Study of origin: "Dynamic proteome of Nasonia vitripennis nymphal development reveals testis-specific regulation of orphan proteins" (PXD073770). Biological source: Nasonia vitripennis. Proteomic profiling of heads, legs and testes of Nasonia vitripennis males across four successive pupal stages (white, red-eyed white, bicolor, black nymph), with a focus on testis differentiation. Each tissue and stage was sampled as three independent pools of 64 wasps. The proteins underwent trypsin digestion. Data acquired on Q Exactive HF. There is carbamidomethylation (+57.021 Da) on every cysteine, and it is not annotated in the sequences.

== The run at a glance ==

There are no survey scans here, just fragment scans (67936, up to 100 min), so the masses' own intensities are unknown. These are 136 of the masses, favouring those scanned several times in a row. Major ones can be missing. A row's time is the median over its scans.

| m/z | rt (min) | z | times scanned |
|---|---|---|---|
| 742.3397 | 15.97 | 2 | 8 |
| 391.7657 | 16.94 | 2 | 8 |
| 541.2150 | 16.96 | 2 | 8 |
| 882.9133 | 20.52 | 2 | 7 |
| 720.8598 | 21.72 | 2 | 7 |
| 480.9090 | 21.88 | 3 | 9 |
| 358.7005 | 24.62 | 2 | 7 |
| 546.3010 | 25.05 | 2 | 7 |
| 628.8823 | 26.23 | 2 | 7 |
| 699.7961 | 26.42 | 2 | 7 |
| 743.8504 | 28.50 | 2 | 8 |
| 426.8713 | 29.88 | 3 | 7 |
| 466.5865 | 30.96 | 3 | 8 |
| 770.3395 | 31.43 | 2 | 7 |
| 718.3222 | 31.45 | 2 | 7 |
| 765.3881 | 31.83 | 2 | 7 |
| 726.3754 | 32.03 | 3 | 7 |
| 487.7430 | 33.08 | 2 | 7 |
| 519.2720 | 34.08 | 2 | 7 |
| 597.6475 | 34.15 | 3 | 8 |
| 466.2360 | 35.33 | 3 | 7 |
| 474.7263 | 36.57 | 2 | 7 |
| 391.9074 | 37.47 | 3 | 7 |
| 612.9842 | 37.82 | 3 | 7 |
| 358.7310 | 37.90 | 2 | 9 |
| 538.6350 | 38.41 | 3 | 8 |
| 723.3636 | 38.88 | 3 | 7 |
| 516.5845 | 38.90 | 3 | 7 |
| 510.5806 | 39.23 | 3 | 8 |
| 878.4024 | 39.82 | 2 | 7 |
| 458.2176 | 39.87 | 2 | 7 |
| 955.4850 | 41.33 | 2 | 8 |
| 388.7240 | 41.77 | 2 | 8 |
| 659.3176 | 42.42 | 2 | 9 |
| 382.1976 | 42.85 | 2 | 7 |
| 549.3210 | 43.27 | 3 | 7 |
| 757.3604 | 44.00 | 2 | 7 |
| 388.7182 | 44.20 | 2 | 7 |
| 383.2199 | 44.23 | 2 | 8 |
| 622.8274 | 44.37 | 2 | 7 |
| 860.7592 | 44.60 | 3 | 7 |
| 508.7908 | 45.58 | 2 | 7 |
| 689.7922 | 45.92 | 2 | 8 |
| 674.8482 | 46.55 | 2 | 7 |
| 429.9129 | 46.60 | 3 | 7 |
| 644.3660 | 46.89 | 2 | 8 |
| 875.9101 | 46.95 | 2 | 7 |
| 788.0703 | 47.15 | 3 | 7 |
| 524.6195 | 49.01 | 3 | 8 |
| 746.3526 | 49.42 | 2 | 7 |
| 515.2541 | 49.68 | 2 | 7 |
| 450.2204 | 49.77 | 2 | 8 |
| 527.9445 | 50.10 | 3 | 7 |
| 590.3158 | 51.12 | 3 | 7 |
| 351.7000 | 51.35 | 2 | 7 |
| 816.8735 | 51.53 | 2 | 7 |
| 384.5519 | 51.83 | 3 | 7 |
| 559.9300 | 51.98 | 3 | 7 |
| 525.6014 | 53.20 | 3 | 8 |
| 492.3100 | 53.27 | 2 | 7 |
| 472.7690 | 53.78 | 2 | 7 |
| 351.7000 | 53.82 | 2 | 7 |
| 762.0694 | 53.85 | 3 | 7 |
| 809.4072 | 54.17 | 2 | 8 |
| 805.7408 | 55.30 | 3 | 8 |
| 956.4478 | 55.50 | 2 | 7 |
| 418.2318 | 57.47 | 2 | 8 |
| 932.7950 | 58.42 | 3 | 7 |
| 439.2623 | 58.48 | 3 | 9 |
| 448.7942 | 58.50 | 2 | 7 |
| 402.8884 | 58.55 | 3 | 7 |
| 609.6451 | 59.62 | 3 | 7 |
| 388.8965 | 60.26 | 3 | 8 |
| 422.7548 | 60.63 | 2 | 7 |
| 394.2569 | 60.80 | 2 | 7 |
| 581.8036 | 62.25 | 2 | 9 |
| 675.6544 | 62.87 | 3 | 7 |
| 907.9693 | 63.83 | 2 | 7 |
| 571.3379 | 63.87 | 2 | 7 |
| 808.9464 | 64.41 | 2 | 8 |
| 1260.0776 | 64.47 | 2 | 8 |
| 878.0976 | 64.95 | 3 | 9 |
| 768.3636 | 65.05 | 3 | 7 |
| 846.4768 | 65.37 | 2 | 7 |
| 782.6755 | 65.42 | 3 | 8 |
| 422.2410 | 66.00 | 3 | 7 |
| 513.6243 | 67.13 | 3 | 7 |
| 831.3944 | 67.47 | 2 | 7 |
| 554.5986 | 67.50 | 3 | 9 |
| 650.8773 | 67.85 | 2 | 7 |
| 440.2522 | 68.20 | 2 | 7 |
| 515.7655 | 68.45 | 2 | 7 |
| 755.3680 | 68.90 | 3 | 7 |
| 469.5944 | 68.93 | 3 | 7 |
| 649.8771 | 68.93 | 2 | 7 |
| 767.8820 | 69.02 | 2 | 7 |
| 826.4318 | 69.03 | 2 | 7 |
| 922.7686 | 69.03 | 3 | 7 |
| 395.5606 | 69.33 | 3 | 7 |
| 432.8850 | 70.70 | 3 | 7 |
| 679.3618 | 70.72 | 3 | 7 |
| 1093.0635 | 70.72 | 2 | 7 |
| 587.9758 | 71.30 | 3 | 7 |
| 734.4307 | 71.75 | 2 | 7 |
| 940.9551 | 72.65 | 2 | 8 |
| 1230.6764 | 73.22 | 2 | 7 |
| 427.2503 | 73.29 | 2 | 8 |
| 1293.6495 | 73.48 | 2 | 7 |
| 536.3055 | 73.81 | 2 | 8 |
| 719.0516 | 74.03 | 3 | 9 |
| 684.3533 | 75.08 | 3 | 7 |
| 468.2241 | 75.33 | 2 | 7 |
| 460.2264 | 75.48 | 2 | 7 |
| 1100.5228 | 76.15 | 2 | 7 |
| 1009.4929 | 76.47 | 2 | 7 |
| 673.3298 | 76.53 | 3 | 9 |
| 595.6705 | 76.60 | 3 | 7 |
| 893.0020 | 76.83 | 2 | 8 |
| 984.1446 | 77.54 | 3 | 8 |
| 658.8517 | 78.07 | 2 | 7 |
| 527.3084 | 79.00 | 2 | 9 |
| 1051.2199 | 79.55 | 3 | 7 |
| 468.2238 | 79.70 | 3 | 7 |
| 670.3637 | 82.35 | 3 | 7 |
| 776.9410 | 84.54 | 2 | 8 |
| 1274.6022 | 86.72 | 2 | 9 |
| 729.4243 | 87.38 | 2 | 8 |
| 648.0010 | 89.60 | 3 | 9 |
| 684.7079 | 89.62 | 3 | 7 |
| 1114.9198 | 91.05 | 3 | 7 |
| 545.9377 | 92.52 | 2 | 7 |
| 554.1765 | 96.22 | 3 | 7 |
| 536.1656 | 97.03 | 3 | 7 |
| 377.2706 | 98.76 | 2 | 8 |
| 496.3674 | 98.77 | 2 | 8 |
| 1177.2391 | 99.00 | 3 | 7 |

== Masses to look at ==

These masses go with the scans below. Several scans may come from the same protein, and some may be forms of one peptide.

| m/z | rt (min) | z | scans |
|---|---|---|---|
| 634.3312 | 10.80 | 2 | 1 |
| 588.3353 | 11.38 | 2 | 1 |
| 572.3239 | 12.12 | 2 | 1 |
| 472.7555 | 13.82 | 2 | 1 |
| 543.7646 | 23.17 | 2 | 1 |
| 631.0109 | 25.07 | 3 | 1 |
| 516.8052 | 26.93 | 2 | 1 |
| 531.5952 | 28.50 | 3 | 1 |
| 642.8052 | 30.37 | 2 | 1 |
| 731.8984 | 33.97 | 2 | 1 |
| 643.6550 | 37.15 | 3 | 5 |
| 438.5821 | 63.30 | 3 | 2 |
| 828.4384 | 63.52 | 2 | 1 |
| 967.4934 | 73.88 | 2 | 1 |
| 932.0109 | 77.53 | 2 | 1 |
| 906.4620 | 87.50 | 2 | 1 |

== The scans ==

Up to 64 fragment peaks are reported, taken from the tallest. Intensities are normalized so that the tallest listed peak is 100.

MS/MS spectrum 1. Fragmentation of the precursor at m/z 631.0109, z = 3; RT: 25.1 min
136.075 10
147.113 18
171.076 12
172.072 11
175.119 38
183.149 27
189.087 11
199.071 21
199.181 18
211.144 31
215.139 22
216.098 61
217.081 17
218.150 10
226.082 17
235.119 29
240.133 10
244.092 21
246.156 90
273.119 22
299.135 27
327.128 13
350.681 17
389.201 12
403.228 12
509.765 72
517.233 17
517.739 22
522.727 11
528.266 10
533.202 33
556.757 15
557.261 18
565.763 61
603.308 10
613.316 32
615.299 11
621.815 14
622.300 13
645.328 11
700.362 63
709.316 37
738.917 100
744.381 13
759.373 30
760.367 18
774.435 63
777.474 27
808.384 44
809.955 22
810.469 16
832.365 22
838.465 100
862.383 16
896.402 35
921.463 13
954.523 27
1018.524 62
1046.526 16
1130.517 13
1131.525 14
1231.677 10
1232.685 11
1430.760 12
Sequence: TNGAAPLRPNAKPIEDAR
Reliability: 0.90
Next best: n/a
Annotation: {"y_1": 175.119, "b_2-NH3": 199.071, "b_2": 216.098, "internal AAP": 240.133, "y_2": 246.156, "b_3": 273.119, "b_4-NH3": 327.128, "y_6²⁺": 350.681, "y_5": 603.308, "y_6": 700.362, "y_13²⁺": 738.917, "y_14²⁺": 774.435, "y_15²⁺": 809.955, "y_16²⁺": 838.465}

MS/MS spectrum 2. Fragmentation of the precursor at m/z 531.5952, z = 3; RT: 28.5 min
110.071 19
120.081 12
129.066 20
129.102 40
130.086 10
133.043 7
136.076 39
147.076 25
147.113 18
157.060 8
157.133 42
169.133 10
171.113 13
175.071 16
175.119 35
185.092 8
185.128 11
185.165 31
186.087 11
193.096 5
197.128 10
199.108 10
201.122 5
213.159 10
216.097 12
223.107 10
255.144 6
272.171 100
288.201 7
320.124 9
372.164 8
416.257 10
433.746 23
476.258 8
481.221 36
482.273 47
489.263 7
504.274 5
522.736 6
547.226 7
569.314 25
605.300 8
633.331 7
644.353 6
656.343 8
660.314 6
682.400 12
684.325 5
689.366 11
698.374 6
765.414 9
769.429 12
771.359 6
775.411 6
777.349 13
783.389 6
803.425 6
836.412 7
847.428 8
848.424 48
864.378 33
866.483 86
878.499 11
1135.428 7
Sequence: SSSSYSQPSLGTVHR
Reliability: 0.90
Next best: n/a
Annotation: {"imm(H)": 110.071, "imm(Y)": 136.076, "a_2": 147.076, "b_2-H2O": 157.060, "b_2": 175.071, "y_1": 175.119, "y_8²⁺": 433.746, "y_9-NH3²⁺": 489.263, "y_5": 569.314, "y_6": 682.400, "y_7": 769.429, "y_8": 866.483}

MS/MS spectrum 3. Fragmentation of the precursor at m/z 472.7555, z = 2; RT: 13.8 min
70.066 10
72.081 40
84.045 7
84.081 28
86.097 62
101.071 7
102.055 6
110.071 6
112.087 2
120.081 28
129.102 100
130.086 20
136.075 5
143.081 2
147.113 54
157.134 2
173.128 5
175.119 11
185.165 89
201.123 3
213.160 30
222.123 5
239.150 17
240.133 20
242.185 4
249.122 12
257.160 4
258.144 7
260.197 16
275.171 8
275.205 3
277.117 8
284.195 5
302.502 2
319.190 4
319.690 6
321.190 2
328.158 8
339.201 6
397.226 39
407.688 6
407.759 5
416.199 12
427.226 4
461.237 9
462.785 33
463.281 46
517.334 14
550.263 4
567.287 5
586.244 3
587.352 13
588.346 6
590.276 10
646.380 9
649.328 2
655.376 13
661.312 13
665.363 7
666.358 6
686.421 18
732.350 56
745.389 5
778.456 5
Sequence: VIAAEGEQK
Reliability: 0.99
Next best: n/a
Annotation: {"imm(V)": 72.081, "imm(E-H2O)": 84.045, "imm(K-NH3)": 84.081, "imm(L/I)": 86.097, "imm(Q)": 101.071, "imm(E)": 102.055, "y_1-H2O": 129.102, "y_1-NH3": 130.086, "internal AA": 143.081, "y_1": 147.113, "a_2": 185.165, "b_2": 213.160, "y_2-H2O": 257.160, "y_2-NH3": 258.144, "y_2": 275.171, "b_3": 284.195, "y_4": 461.237, "y_5": 590.276, "y_6": 661.312, "y_7": 732.350}

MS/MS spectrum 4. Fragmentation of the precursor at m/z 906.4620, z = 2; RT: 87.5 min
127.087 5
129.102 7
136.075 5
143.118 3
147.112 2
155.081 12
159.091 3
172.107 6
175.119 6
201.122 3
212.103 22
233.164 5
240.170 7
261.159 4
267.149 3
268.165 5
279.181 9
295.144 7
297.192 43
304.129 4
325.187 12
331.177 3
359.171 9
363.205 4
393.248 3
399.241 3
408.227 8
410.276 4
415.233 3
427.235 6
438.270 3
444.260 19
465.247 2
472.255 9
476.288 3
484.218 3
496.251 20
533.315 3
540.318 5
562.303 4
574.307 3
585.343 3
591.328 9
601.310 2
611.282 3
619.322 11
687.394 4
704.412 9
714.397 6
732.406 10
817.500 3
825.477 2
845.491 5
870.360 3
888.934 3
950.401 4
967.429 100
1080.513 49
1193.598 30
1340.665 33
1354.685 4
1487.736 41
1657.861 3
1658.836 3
Sequence: GPGIFFILPCVDSYAR
Reliability: 0.99
Next best: n/a
Annotation: {"a_2": 127.087, "imm(Y)": 136.075, "b_2": 155.081, "y_1": 175.119, "b_3": 212.103, "internal IF-CO": 233.164, "internal IF": 261.159, "internal FF-CO": 267.149, "internal PGI": 268.165, "internal FF": 295.144, "a_4": 297.192, "b_4": 325.187, "internal IFF": 408.227, "internal PGIF": 415.233, "a_5": 444.260, "internal GIFF": 465.247, "b_5": 472.255, "y_8²⁺": 484.218, "y_4": 496.251, "internal PGIFF": 562.303, "a_6": 591.328, "b_6-H2O": 601.310, "y_5": 611.282, "b_6": 619.322, "a_7": 704.412, "b_7-H2O": 714.397, "b_7": 732.406, "a_8": 817.500, "b_8": 845.491, "y_8-NH3": 950.401, "y_8": 967.429, "y_9": 1080.513, "y_10": 1193.598, "y_11": 1340.665, "y_12": 1487.736}

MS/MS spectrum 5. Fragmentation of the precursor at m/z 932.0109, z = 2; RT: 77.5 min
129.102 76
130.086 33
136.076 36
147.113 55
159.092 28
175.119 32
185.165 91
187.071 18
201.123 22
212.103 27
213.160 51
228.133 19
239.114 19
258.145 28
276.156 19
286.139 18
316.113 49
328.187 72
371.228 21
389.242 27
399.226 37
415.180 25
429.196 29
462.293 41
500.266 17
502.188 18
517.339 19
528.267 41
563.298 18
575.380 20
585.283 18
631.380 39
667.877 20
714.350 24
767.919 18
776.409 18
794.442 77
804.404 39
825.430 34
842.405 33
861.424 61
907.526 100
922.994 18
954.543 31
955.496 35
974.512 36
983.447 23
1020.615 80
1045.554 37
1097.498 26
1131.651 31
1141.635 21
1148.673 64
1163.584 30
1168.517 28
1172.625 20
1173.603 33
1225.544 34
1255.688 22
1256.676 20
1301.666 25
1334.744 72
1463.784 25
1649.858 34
Sequence: unknown
Some peaks fit a peptide that may have been co-isolated: HTGPGIMSMANAGPNTNGSQFFITTIK, 3+, precursor 931.45. Ions: y_1 147.113, b_2 239.114, y_4 462.293, y_5 575.380, b_10 983.447, b_12 1168.517, b_13 1225.544

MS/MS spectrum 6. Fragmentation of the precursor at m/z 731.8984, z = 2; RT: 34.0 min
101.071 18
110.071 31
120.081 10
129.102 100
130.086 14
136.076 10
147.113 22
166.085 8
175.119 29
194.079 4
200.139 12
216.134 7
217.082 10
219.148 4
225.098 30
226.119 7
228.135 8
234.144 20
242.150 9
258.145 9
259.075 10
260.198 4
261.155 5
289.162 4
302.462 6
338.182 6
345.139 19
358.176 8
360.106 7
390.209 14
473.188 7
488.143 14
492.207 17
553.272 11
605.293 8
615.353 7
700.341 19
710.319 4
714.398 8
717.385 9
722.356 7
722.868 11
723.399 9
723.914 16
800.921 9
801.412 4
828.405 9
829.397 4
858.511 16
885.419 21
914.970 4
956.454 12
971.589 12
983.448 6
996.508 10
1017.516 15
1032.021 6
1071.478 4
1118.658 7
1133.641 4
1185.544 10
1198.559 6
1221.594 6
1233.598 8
Sequence: SEQFLKPANTISK
Reliability: 0.99
Next best: n/a
Annotation: {"imm(Q)": 101.071, "imm(F)": 120.081, "y_1-H2O": 129.102, "y_1-NH3": 130.086, "y_1": 147.113, "y_2-H2O": 216.134, "b_2": 217.082, "y_2": 234.144, "b_3": 345.139, "b_4": 492.207, "b_5": 605.293, "y_8": 858.511, "y_9": 971.589, "y_10": 1118.658}

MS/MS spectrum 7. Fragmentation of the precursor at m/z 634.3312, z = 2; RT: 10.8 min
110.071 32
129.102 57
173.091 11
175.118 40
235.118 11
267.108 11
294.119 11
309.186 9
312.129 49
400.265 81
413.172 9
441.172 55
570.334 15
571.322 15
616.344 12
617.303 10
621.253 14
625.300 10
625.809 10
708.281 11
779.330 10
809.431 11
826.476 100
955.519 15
Sequence: SSHEPITDPKR picked at isotope +1
Reliability: 0.99
Next best: n/a
Annotation: {"imm(H)": 110.071, "y_1": 175.118, "internal HE": 267.108, "b_3-H2O": 294.119, "b_3": 312.129, "y_3": 400.265, "b_4": 441.172, "y_5": 616.344, "y_7": 826.476, "y_8": 955.519}

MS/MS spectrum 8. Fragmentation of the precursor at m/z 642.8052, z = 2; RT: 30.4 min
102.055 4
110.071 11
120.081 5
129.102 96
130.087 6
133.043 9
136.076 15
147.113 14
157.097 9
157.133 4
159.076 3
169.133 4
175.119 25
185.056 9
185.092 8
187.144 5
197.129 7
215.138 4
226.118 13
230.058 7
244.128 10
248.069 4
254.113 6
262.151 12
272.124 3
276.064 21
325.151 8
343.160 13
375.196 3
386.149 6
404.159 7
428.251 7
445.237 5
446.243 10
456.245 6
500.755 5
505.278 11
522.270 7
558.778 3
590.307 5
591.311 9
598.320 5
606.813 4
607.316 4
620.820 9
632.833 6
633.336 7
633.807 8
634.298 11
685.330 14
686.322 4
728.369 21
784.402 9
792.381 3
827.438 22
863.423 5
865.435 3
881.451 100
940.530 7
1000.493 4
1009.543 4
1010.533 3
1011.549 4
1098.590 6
Sequence: CDKPVYFAER
Reliability: 0.99
Next best: n/a
Annotation: {"imm(E)": 102.055, "imm(F)": 120.081, "a_1": 133.043, "imm(Y)": 136.076, "y_1": 175.119, "a_2": 248.069, "b_2": 276.064, "y_3": 375.196, "b_3-H2O": 386.149, "b_3": 404.159, "y_8²⁺": 505.278, "y_4": 522.270, "parent-H2O²⁺": 633.807, "parent-NH3²⁺": 634.298, "y_5": 685.330, "y_6": 784.402, "y_7": 881.451, "y_8": 1009.543}
Looks chimeric with: SPSAIVHTVESR, 2+, precursor 641.84. Ions: b_2 185.092, y_2 262.151, b_3 272.124, b_4 343.160, b_5 456.245, y_5 591.311, y_6 728.369, y_7 827.438, y_10 1098.590

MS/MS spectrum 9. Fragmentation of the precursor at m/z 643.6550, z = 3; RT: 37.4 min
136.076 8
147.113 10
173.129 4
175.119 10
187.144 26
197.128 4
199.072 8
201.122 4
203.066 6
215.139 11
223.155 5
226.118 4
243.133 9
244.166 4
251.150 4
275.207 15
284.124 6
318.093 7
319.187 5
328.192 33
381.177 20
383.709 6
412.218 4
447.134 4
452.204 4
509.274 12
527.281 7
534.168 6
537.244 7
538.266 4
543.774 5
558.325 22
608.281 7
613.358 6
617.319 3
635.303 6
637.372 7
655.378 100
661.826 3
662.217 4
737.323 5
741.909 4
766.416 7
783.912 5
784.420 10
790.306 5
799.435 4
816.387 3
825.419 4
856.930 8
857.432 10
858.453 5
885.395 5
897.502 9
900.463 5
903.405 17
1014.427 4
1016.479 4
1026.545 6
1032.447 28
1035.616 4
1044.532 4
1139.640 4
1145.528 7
Sequence: (ac)-SSDDSQKLELEPPADKK
Reliability: 0.99
Next best: n/a
Annotation: {"y_1": 147.113, "b_2-H2O": 199.072, "internal SD": 203.066, "internal LE-CO": 215.139, "internal LE": 243.133, "y_2": 275.207, "internal PAD": 284.124, "internal SDD": 318.093, "y_6-H2O²⁺": 319.187, "y_6²⁺": 328.192, "internal PPAD": 381.177, "y_7-H2O²⁺": 383.709, "internal PADK": 412.218, "b_4": 447.134, "b_8²⁺": 452.204, "internal PPADK": 509.274, "b_5": 534.168, "y_5": 558.325, "y_6-H2O": 637.372, "y_6": 655.378, "b_6": 662.217, "y_13²⁺": 741.909, "y_7-H2O": 766.416, "y_7": 784.420, "y_14²⁺": 799.435, "y_15²⁺": 856.930, "y_15²⁺+i": 857.432, "b_8-H2O": 885.395, "y_8": 897.502, "y_16²⁺": 900.463, "b_8": 903.405, "b_9-H2O": 1014.427, "y_9": 1026.545, "b_9": 1032.447, "y_10": 1139.640, "b_10": 1145.528}

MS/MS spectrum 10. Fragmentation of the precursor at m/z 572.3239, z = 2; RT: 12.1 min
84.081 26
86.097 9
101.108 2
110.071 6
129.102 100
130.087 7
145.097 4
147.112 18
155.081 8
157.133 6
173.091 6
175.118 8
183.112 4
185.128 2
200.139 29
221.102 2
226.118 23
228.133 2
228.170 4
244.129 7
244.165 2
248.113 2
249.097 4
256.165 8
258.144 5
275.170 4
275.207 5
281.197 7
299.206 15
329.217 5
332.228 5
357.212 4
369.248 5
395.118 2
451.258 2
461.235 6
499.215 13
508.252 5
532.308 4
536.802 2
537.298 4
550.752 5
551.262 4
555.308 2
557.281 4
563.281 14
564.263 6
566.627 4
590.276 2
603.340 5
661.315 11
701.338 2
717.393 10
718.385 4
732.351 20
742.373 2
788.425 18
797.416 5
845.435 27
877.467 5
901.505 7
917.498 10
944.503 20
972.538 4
Compared with scan 3, this peptide measures about 199.14 Da heavier. The peaks in common include scan 3's y_1, y_2, y_4, y_5, y_6 and y_7.
Sequence: AKVIAAEGEQK
Reliability: 0.99
Next best: n/a
Annotation: {"imm(K-NH3)": 84.081, "imm(L/I)": 86.097, "imm(K)": 101.108, "y_1-H2O": 129.102, "y_1-NH3": 130.087, "y_1": 147.112, "b_2-NH3": 183.112, "b_2": 200.139, "internal IAA": 256.165, "y_2-NH3": 258.144, "y_2": 275.170, "b_3-H2O": 281.197, "b_3": 299.206, "y_4": 461.235, "y_10²⁺": 536.802, "y_5": 590.276, "y_6": 661.315, "y_7": 732.351, "y_8": 845.435, "y_9": 944.503}

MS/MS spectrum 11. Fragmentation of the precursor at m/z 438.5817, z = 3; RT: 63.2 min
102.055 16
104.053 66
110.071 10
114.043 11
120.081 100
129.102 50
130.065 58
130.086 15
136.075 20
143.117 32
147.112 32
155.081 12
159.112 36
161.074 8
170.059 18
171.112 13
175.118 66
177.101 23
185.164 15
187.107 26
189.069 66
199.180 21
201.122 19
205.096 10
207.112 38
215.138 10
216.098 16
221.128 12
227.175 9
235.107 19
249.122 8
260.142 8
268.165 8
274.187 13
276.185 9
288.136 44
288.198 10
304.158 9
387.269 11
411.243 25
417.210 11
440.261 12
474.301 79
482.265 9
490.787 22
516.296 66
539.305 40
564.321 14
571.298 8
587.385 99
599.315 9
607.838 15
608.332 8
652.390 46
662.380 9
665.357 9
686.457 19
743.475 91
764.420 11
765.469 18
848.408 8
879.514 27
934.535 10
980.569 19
Sequence: VSFTNLLQHVR
Reliability: 0.99
Next best: n/a
Annotation: {"imm(H)": 110.071, "imm(F)": 120.081, "a_2": 159.112, "y_1": 175.118, "b_2": 187.107, "y_2": 274.187, "y_3": 411.243, "b_4-H2O": 417.210, "y_7²⁺": 440.261, "y_8-NH3²⁺": 482.265, "y_8²⁺": 490.787, "y_4": 539.305, "y_9²⁺": 564.321, "y_10-NH3²⁺": 599.315, "y_10²⁺": 607.838, "y_5": 652.390, "y_6": 765.469, "y_7": 879.514, "y_8": 980.569}

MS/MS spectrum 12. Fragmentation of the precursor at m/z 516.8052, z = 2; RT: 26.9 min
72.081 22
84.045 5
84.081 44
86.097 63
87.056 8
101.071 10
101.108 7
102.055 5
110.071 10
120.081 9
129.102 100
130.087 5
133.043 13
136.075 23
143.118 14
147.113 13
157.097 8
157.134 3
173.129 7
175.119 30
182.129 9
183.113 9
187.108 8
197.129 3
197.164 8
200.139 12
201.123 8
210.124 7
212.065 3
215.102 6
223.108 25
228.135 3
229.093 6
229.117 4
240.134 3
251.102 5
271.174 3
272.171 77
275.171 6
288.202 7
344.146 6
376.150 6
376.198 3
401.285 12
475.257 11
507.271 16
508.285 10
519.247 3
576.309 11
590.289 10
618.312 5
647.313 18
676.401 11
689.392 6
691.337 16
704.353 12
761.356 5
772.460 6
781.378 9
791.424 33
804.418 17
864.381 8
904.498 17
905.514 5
Sequence: KIDSTIISR
Reliability: 0.98
Next best: n/a
Annotation: {"imm(K-NH3)": 84.081, "imm(L/I)": 86.097, "a_1": 101.108, "y_1": 175.119, "parent-NH3²⁺": 508.285, "y_6": 676.401, "y_7": 791.424, "y_8": 904.498}

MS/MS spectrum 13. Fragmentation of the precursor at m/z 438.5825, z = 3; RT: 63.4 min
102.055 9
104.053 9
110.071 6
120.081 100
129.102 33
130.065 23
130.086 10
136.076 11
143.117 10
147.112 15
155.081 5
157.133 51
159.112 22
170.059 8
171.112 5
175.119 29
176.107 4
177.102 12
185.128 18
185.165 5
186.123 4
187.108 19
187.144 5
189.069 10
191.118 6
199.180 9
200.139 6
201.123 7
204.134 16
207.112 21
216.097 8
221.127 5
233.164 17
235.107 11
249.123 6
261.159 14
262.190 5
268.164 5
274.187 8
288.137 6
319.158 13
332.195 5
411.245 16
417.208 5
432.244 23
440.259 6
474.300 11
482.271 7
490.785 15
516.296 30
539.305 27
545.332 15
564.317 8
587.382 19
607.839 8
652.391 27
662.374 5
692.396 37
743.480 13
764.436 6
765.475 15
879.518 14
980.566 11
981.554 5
Same precursor as scan 11 and at about the same time. Shared peaks include that scan's y_5, y_6, y_7, y_7²⁺, y_8, y_8²⁺, y_9²⁺ and y_10²⁺.
Sequence: VSFTNLLQHVR
Reliability: 0.99
Next best: n/a
Annotation: {"imm(H)": 110.071, "imm(F)": 120.081, "a_2": 159.112, "y_1": 175.119, "b_2": 187.108, "y_2": 274.187, "y_3": 411.245, "b_4-H2O": 417.208, "y_7²⁺": 440.259, "y_8-NH3²⁺": 482.271, "y_8²⁺": 490.785, "y_4": 539.305, "y_9²⁺": 564.317, "y_10²⁺": 607.839, "y_5": 652.391, "y_6": 765.475, "y_7": 879.518, "y_8": 980.566}
Looks chimeric with: ALFIIDGK, 2+, precursor 438.76. Ions: y_1 147.112, b_2 185.128, y_2 204.134, b_3 332.195, y_4 432.244, y_5 545.332, y_6 692.396

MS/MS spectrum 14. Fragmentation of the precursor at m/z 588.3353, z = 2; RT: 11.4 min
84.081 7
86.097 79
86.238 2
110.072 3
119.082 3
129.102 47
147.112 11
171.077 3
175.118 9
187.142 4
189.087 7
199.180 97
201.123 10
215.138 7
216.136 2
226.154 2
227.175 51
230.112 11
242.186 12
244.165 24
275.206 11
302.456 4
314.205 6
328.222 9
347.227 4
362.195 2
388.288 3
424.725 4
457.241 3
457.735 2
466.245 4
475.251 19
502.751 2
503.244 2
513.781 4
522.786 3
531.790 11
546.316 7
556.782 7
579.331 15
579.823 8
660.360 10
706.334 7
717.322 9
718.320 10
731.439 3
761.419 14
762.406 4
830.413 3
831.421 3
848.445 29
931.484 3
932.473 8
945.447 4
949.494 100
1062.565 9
Sequence: ILTSTNSSKPK
Reliability: 0.99
Next best: n/a
Annotation: {"imm(K-NH3)": 84.081, "imm(L/I)": 86.097, "y_1-H2O": 129.102, "y_1": 147.112, "internal TS-H2O": 171.077, "internal LT-CO": 187.142, "internal TS": 189.087, "a_2": 199.180, "internal LT": 215.138, "y_2-H2O": 226.154, "b_2": 227.175, "y_2": 244.165, "b_3": 328.222, "y_8²⁺": 424.725, "y_9-H2O²⁺": 466.245, "y_9²⁺": 475.251, "y_10-H2O²⁺": 522.786, "y_10²⁺": 531.790, "y_5": 546.316, "parent-H2O²⁺": 579.331, "parent-NH3²⁺": 579.823, "y_6": 660.360, "y_7": 761.419, "y_8-NH3": 831.421, "y_8": 848.445, "y_9-H2O": 931.484, "y_9-NH3": 932.473, "y_9": 949.494, "y_10": 1062.565}

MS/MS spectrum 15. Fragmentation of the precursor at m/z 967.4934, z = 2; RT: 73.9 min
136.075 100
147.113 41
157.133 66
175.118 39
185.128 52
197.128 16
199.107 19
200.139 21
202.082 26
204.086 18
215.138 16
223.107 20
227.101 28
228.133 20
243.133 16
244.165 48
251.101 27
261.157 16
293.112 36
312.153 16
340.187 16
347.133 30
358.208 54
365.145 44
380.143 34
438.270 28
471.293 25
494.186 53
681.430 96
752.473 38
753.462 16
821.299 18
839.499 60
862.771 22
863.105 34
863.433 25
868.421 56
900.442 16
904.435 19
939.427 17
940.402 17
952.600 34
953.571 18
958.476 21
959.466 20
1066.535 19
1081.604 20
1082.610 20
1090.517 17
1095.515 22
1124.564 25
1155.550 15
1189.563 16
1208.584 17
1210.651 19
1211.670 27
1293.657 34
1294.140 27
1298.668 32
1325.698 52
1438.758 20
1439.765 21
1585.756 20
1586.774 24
Sequence: NSYEIDEELSAPIINPK picked at isotope +2
Reliability: 0.99
Next best: n/a
Annotation: {"imm(Y)": 136.075, "y_1": 147.113, "internal IN-CO": 200.139, "b_2": 202.082, "internal EI-CO": 215.138, "internal SY-CO": 223.107, "internal IN": 228.133, "internal EI": 243.133, "y_2": 244.165, "internal SY": 251.101, "internal YE": 293.112, "b_3-H2O": 347.133, "y_3": 358.208, "b_3": 365.145, "internal SYE": 380.143, "internal PIIN": 438.270, "y_4": 471.293, "b_4": 494.186, "y_6": 681.430, "y_7": 752.473, "y_8": 839.499, "y_11": 1210.651, "y_12": 1325.698, "y_13": 1438.758, "y_13+i": 1439.765}

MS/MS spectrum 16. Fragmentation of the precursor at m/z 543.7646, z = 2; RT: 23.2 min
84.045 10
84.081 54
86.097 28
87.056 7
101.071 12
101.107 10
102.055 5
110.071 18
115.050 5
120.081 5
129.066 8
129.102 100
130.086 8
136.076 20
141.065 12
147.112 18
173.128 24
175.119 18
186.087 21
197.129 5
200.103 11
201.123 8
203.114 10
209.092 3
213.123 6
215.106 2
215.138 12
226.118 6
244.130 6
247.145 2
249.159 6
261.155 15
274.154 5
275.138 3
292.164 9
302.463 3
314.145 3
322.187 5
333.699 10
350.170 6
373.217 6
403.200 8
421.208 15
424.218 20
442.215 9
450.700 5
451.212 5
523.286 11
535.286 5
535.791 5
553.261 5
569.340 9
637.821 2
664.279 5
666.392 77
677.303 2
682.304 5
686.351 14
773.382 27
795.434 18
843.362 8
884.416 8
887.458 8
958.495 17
Sequence: GGAQSYVYNK
Reliability: 0.99
Next best: n/a
Annotation: {"imm(Q-NH3)": 84.045, "imm(K-NH3)": 84.081, "a_2": 87.056, "imm(Q)": 101.071, "imm(K)": 101.107, "b_2": 115.050, "y_1-H2O": 129.102, "y_1-NH3": 130.086, "imm(Y)": 136.076, "y_1": 147.112, "b_3": 186.087, "y_2-NH3": 244.130, "y_2": 261.155, "b_4": 314.145, "internal SYV": 350.170, "y_3": 424.218, "y_7-H2O²⁺": 442.215, "y_4": 523.286, "y_5": 686.351, "y_6": 773.382, "y_7-NH3": 884.416}
Looks chimeric with: KYEPPVPTR, 2+, precursor 543.80. Ions: y_1 175.119, b_2 292.164, y_3 373.217, b_3 421.208, y_5 569.340, y_6 666.392, y_7 795.434, y_8 958.495

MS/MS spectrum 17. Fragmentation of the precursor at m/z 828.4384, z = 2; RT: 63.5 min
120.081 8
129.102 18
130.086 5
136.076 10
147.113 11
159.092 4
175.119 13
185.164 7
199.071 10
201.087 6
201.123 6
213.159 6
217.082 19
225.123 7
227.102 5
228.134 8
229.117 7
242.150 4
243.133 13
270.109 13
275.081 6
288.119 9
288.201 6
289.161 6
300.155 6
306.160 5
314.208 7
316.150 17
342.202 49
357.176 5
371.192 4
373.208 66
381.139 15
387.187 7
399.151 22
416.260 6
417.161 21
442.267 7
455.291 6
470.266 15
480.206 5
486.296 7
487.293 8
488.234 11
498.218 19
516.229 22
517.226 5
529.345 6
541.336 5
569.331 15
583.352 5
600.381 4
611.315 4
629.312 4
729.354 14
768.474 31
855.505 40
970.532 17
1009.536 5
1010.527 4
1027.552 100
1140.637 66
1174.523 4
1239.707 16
Sequence: EASEVIGDSPAALQLR
Reliability: 0.90
Next best: n/a
Annotation: {"y_1": 175.119, "internal VI-CO": 185.164, "internal SE-H2O": 199.071, "b_2": 201.087, "internal EV-CO": 201.123, "internal VI": 213.159, "internal SE": 217.082, "internal EV": 229.117, "internal LQ": 242.150, "b_3-H2O": 270.109, "b_3": 288.119, "y_2": 288.201, "internal SEV": 316.150, "internal EVI": 342.202, "internal ASEV": 387.187, "b_4-H2O": 399.151, "y_3": 416.260, "b_4": 417.161, "a_5": 488.234, "b_5-H2O": 498.218, "b_5": 516.229, "y_4": 529.345, "y_5-NH3": 583.352, "y_5": 600.381, "b_6": 629.312, "y_7": 768.474, "y_8": 855.505, "y_9": 970.532, "y_10-H2O": 1009.536, "y_10-NH3": 1010.527, "y_10": 1027.552, "y_11": 1140.637, "y_12": 1239.707}

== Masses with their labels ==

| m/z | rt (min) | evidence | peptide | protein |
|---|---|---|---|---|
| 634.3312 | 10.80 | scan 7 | SSHEPITDPKR picked at isotope +1 | Nuclear pore complex protein Nup98-Nup96 (A0A7M7Q9I8) |
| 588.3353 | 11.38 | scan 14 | ILTSTNSSKPK | Nuclear pore complex protein Nup98-Nup96 (A0A7M7Q9I8) |
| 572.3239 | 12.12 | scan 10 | AKVIAAEGEQK | Band 7 domain-containing protein (A0A7M7GBX7) |
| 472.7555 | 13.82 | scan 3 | VIAAEGEQK | Band 7 domain-containing protein (A0A7M7GBX7) |
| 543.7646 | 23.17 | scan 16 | GGAQSYVYNK | LIM zinc-binding domain-containing protein (A0A7M7G356) |
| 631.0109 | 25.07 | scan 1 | TNGAAPLRPNAKPIEDAR | RRM domain-containing protein (A0A7M7LL93) |
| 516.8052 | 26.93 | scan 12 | KIDSTIISR | RRM domain-containing protein (A0A7M7LL93) |
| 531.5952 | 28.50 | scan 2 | SSSSYSQPSLGTVHR | RRM domain-containing protein (A0A7M7LL93) |
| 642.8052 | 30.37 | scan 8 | CDKPVYFAER | LIM zinc-binding domain-containing protein (A0A7M7G356) |
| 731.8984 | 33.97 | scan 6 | SEQFLKPANTISK | Nuclear pore complex protein Nup98-Nup96 (A0A7M7Q9I8) |
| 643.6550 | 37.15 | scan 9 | (ac)-SSDDSQKLELEPPADKK | Prefoldin subunit 3 (A0A7M7LIS5) |
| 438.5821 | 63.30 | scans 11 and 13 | VSFTNLLQHVR | Nuclear pore complex protein Nup98-Nup96 (A0A7M7Q9I8) |
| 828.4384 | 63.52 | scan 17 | EASEVIGDSPAALQLR | Band 7 domain-containing protein (A0A7M7GBX7) |
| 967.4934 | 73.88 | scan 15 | NSYEIDEELSAPIINPK picked at isotope +2 | Nuclear pore complex protein Nup98-Nup96 (A0A7M7Q9I8) |
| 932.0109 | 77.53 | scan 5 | unassigned | - |
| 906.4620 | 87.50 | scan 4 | GPGIFFILPCVDSYAR | Band 7 domain-containing protein (A0A7M7GBX7) |

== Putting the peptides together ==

- Scans 1, 2 and 12: 3 peptides of RRM domain-containing protein (A0A7M7LL93). These scans cover residues 40-57, 98-106 and 423-437 of its 442 residues.
- Scans 3, 4, 10 and 17: 4 peptides of Band 7 domain-containing protein (A0A7M7GBX7). These scans cover residues 92-107, 233-243 and 250-265 of its 300 residues.
- Scans 6, 7, 11, 13, 14 and 15: 5 peptides of Nuclear pore complex protein Nup98-Nup96 (A0A7M7Q9I8). These scans cover residues 562-574, 583-593, 890-900, 1122-1138 and 1219-1229 of its 1834 residues.
- Scans 8 and 16: 2 peptides of LIM zinc-binding domain-containing protein (100119210, A0A7M7G356). These scans cover residues 7-16 and 69-78 of its 78 residues.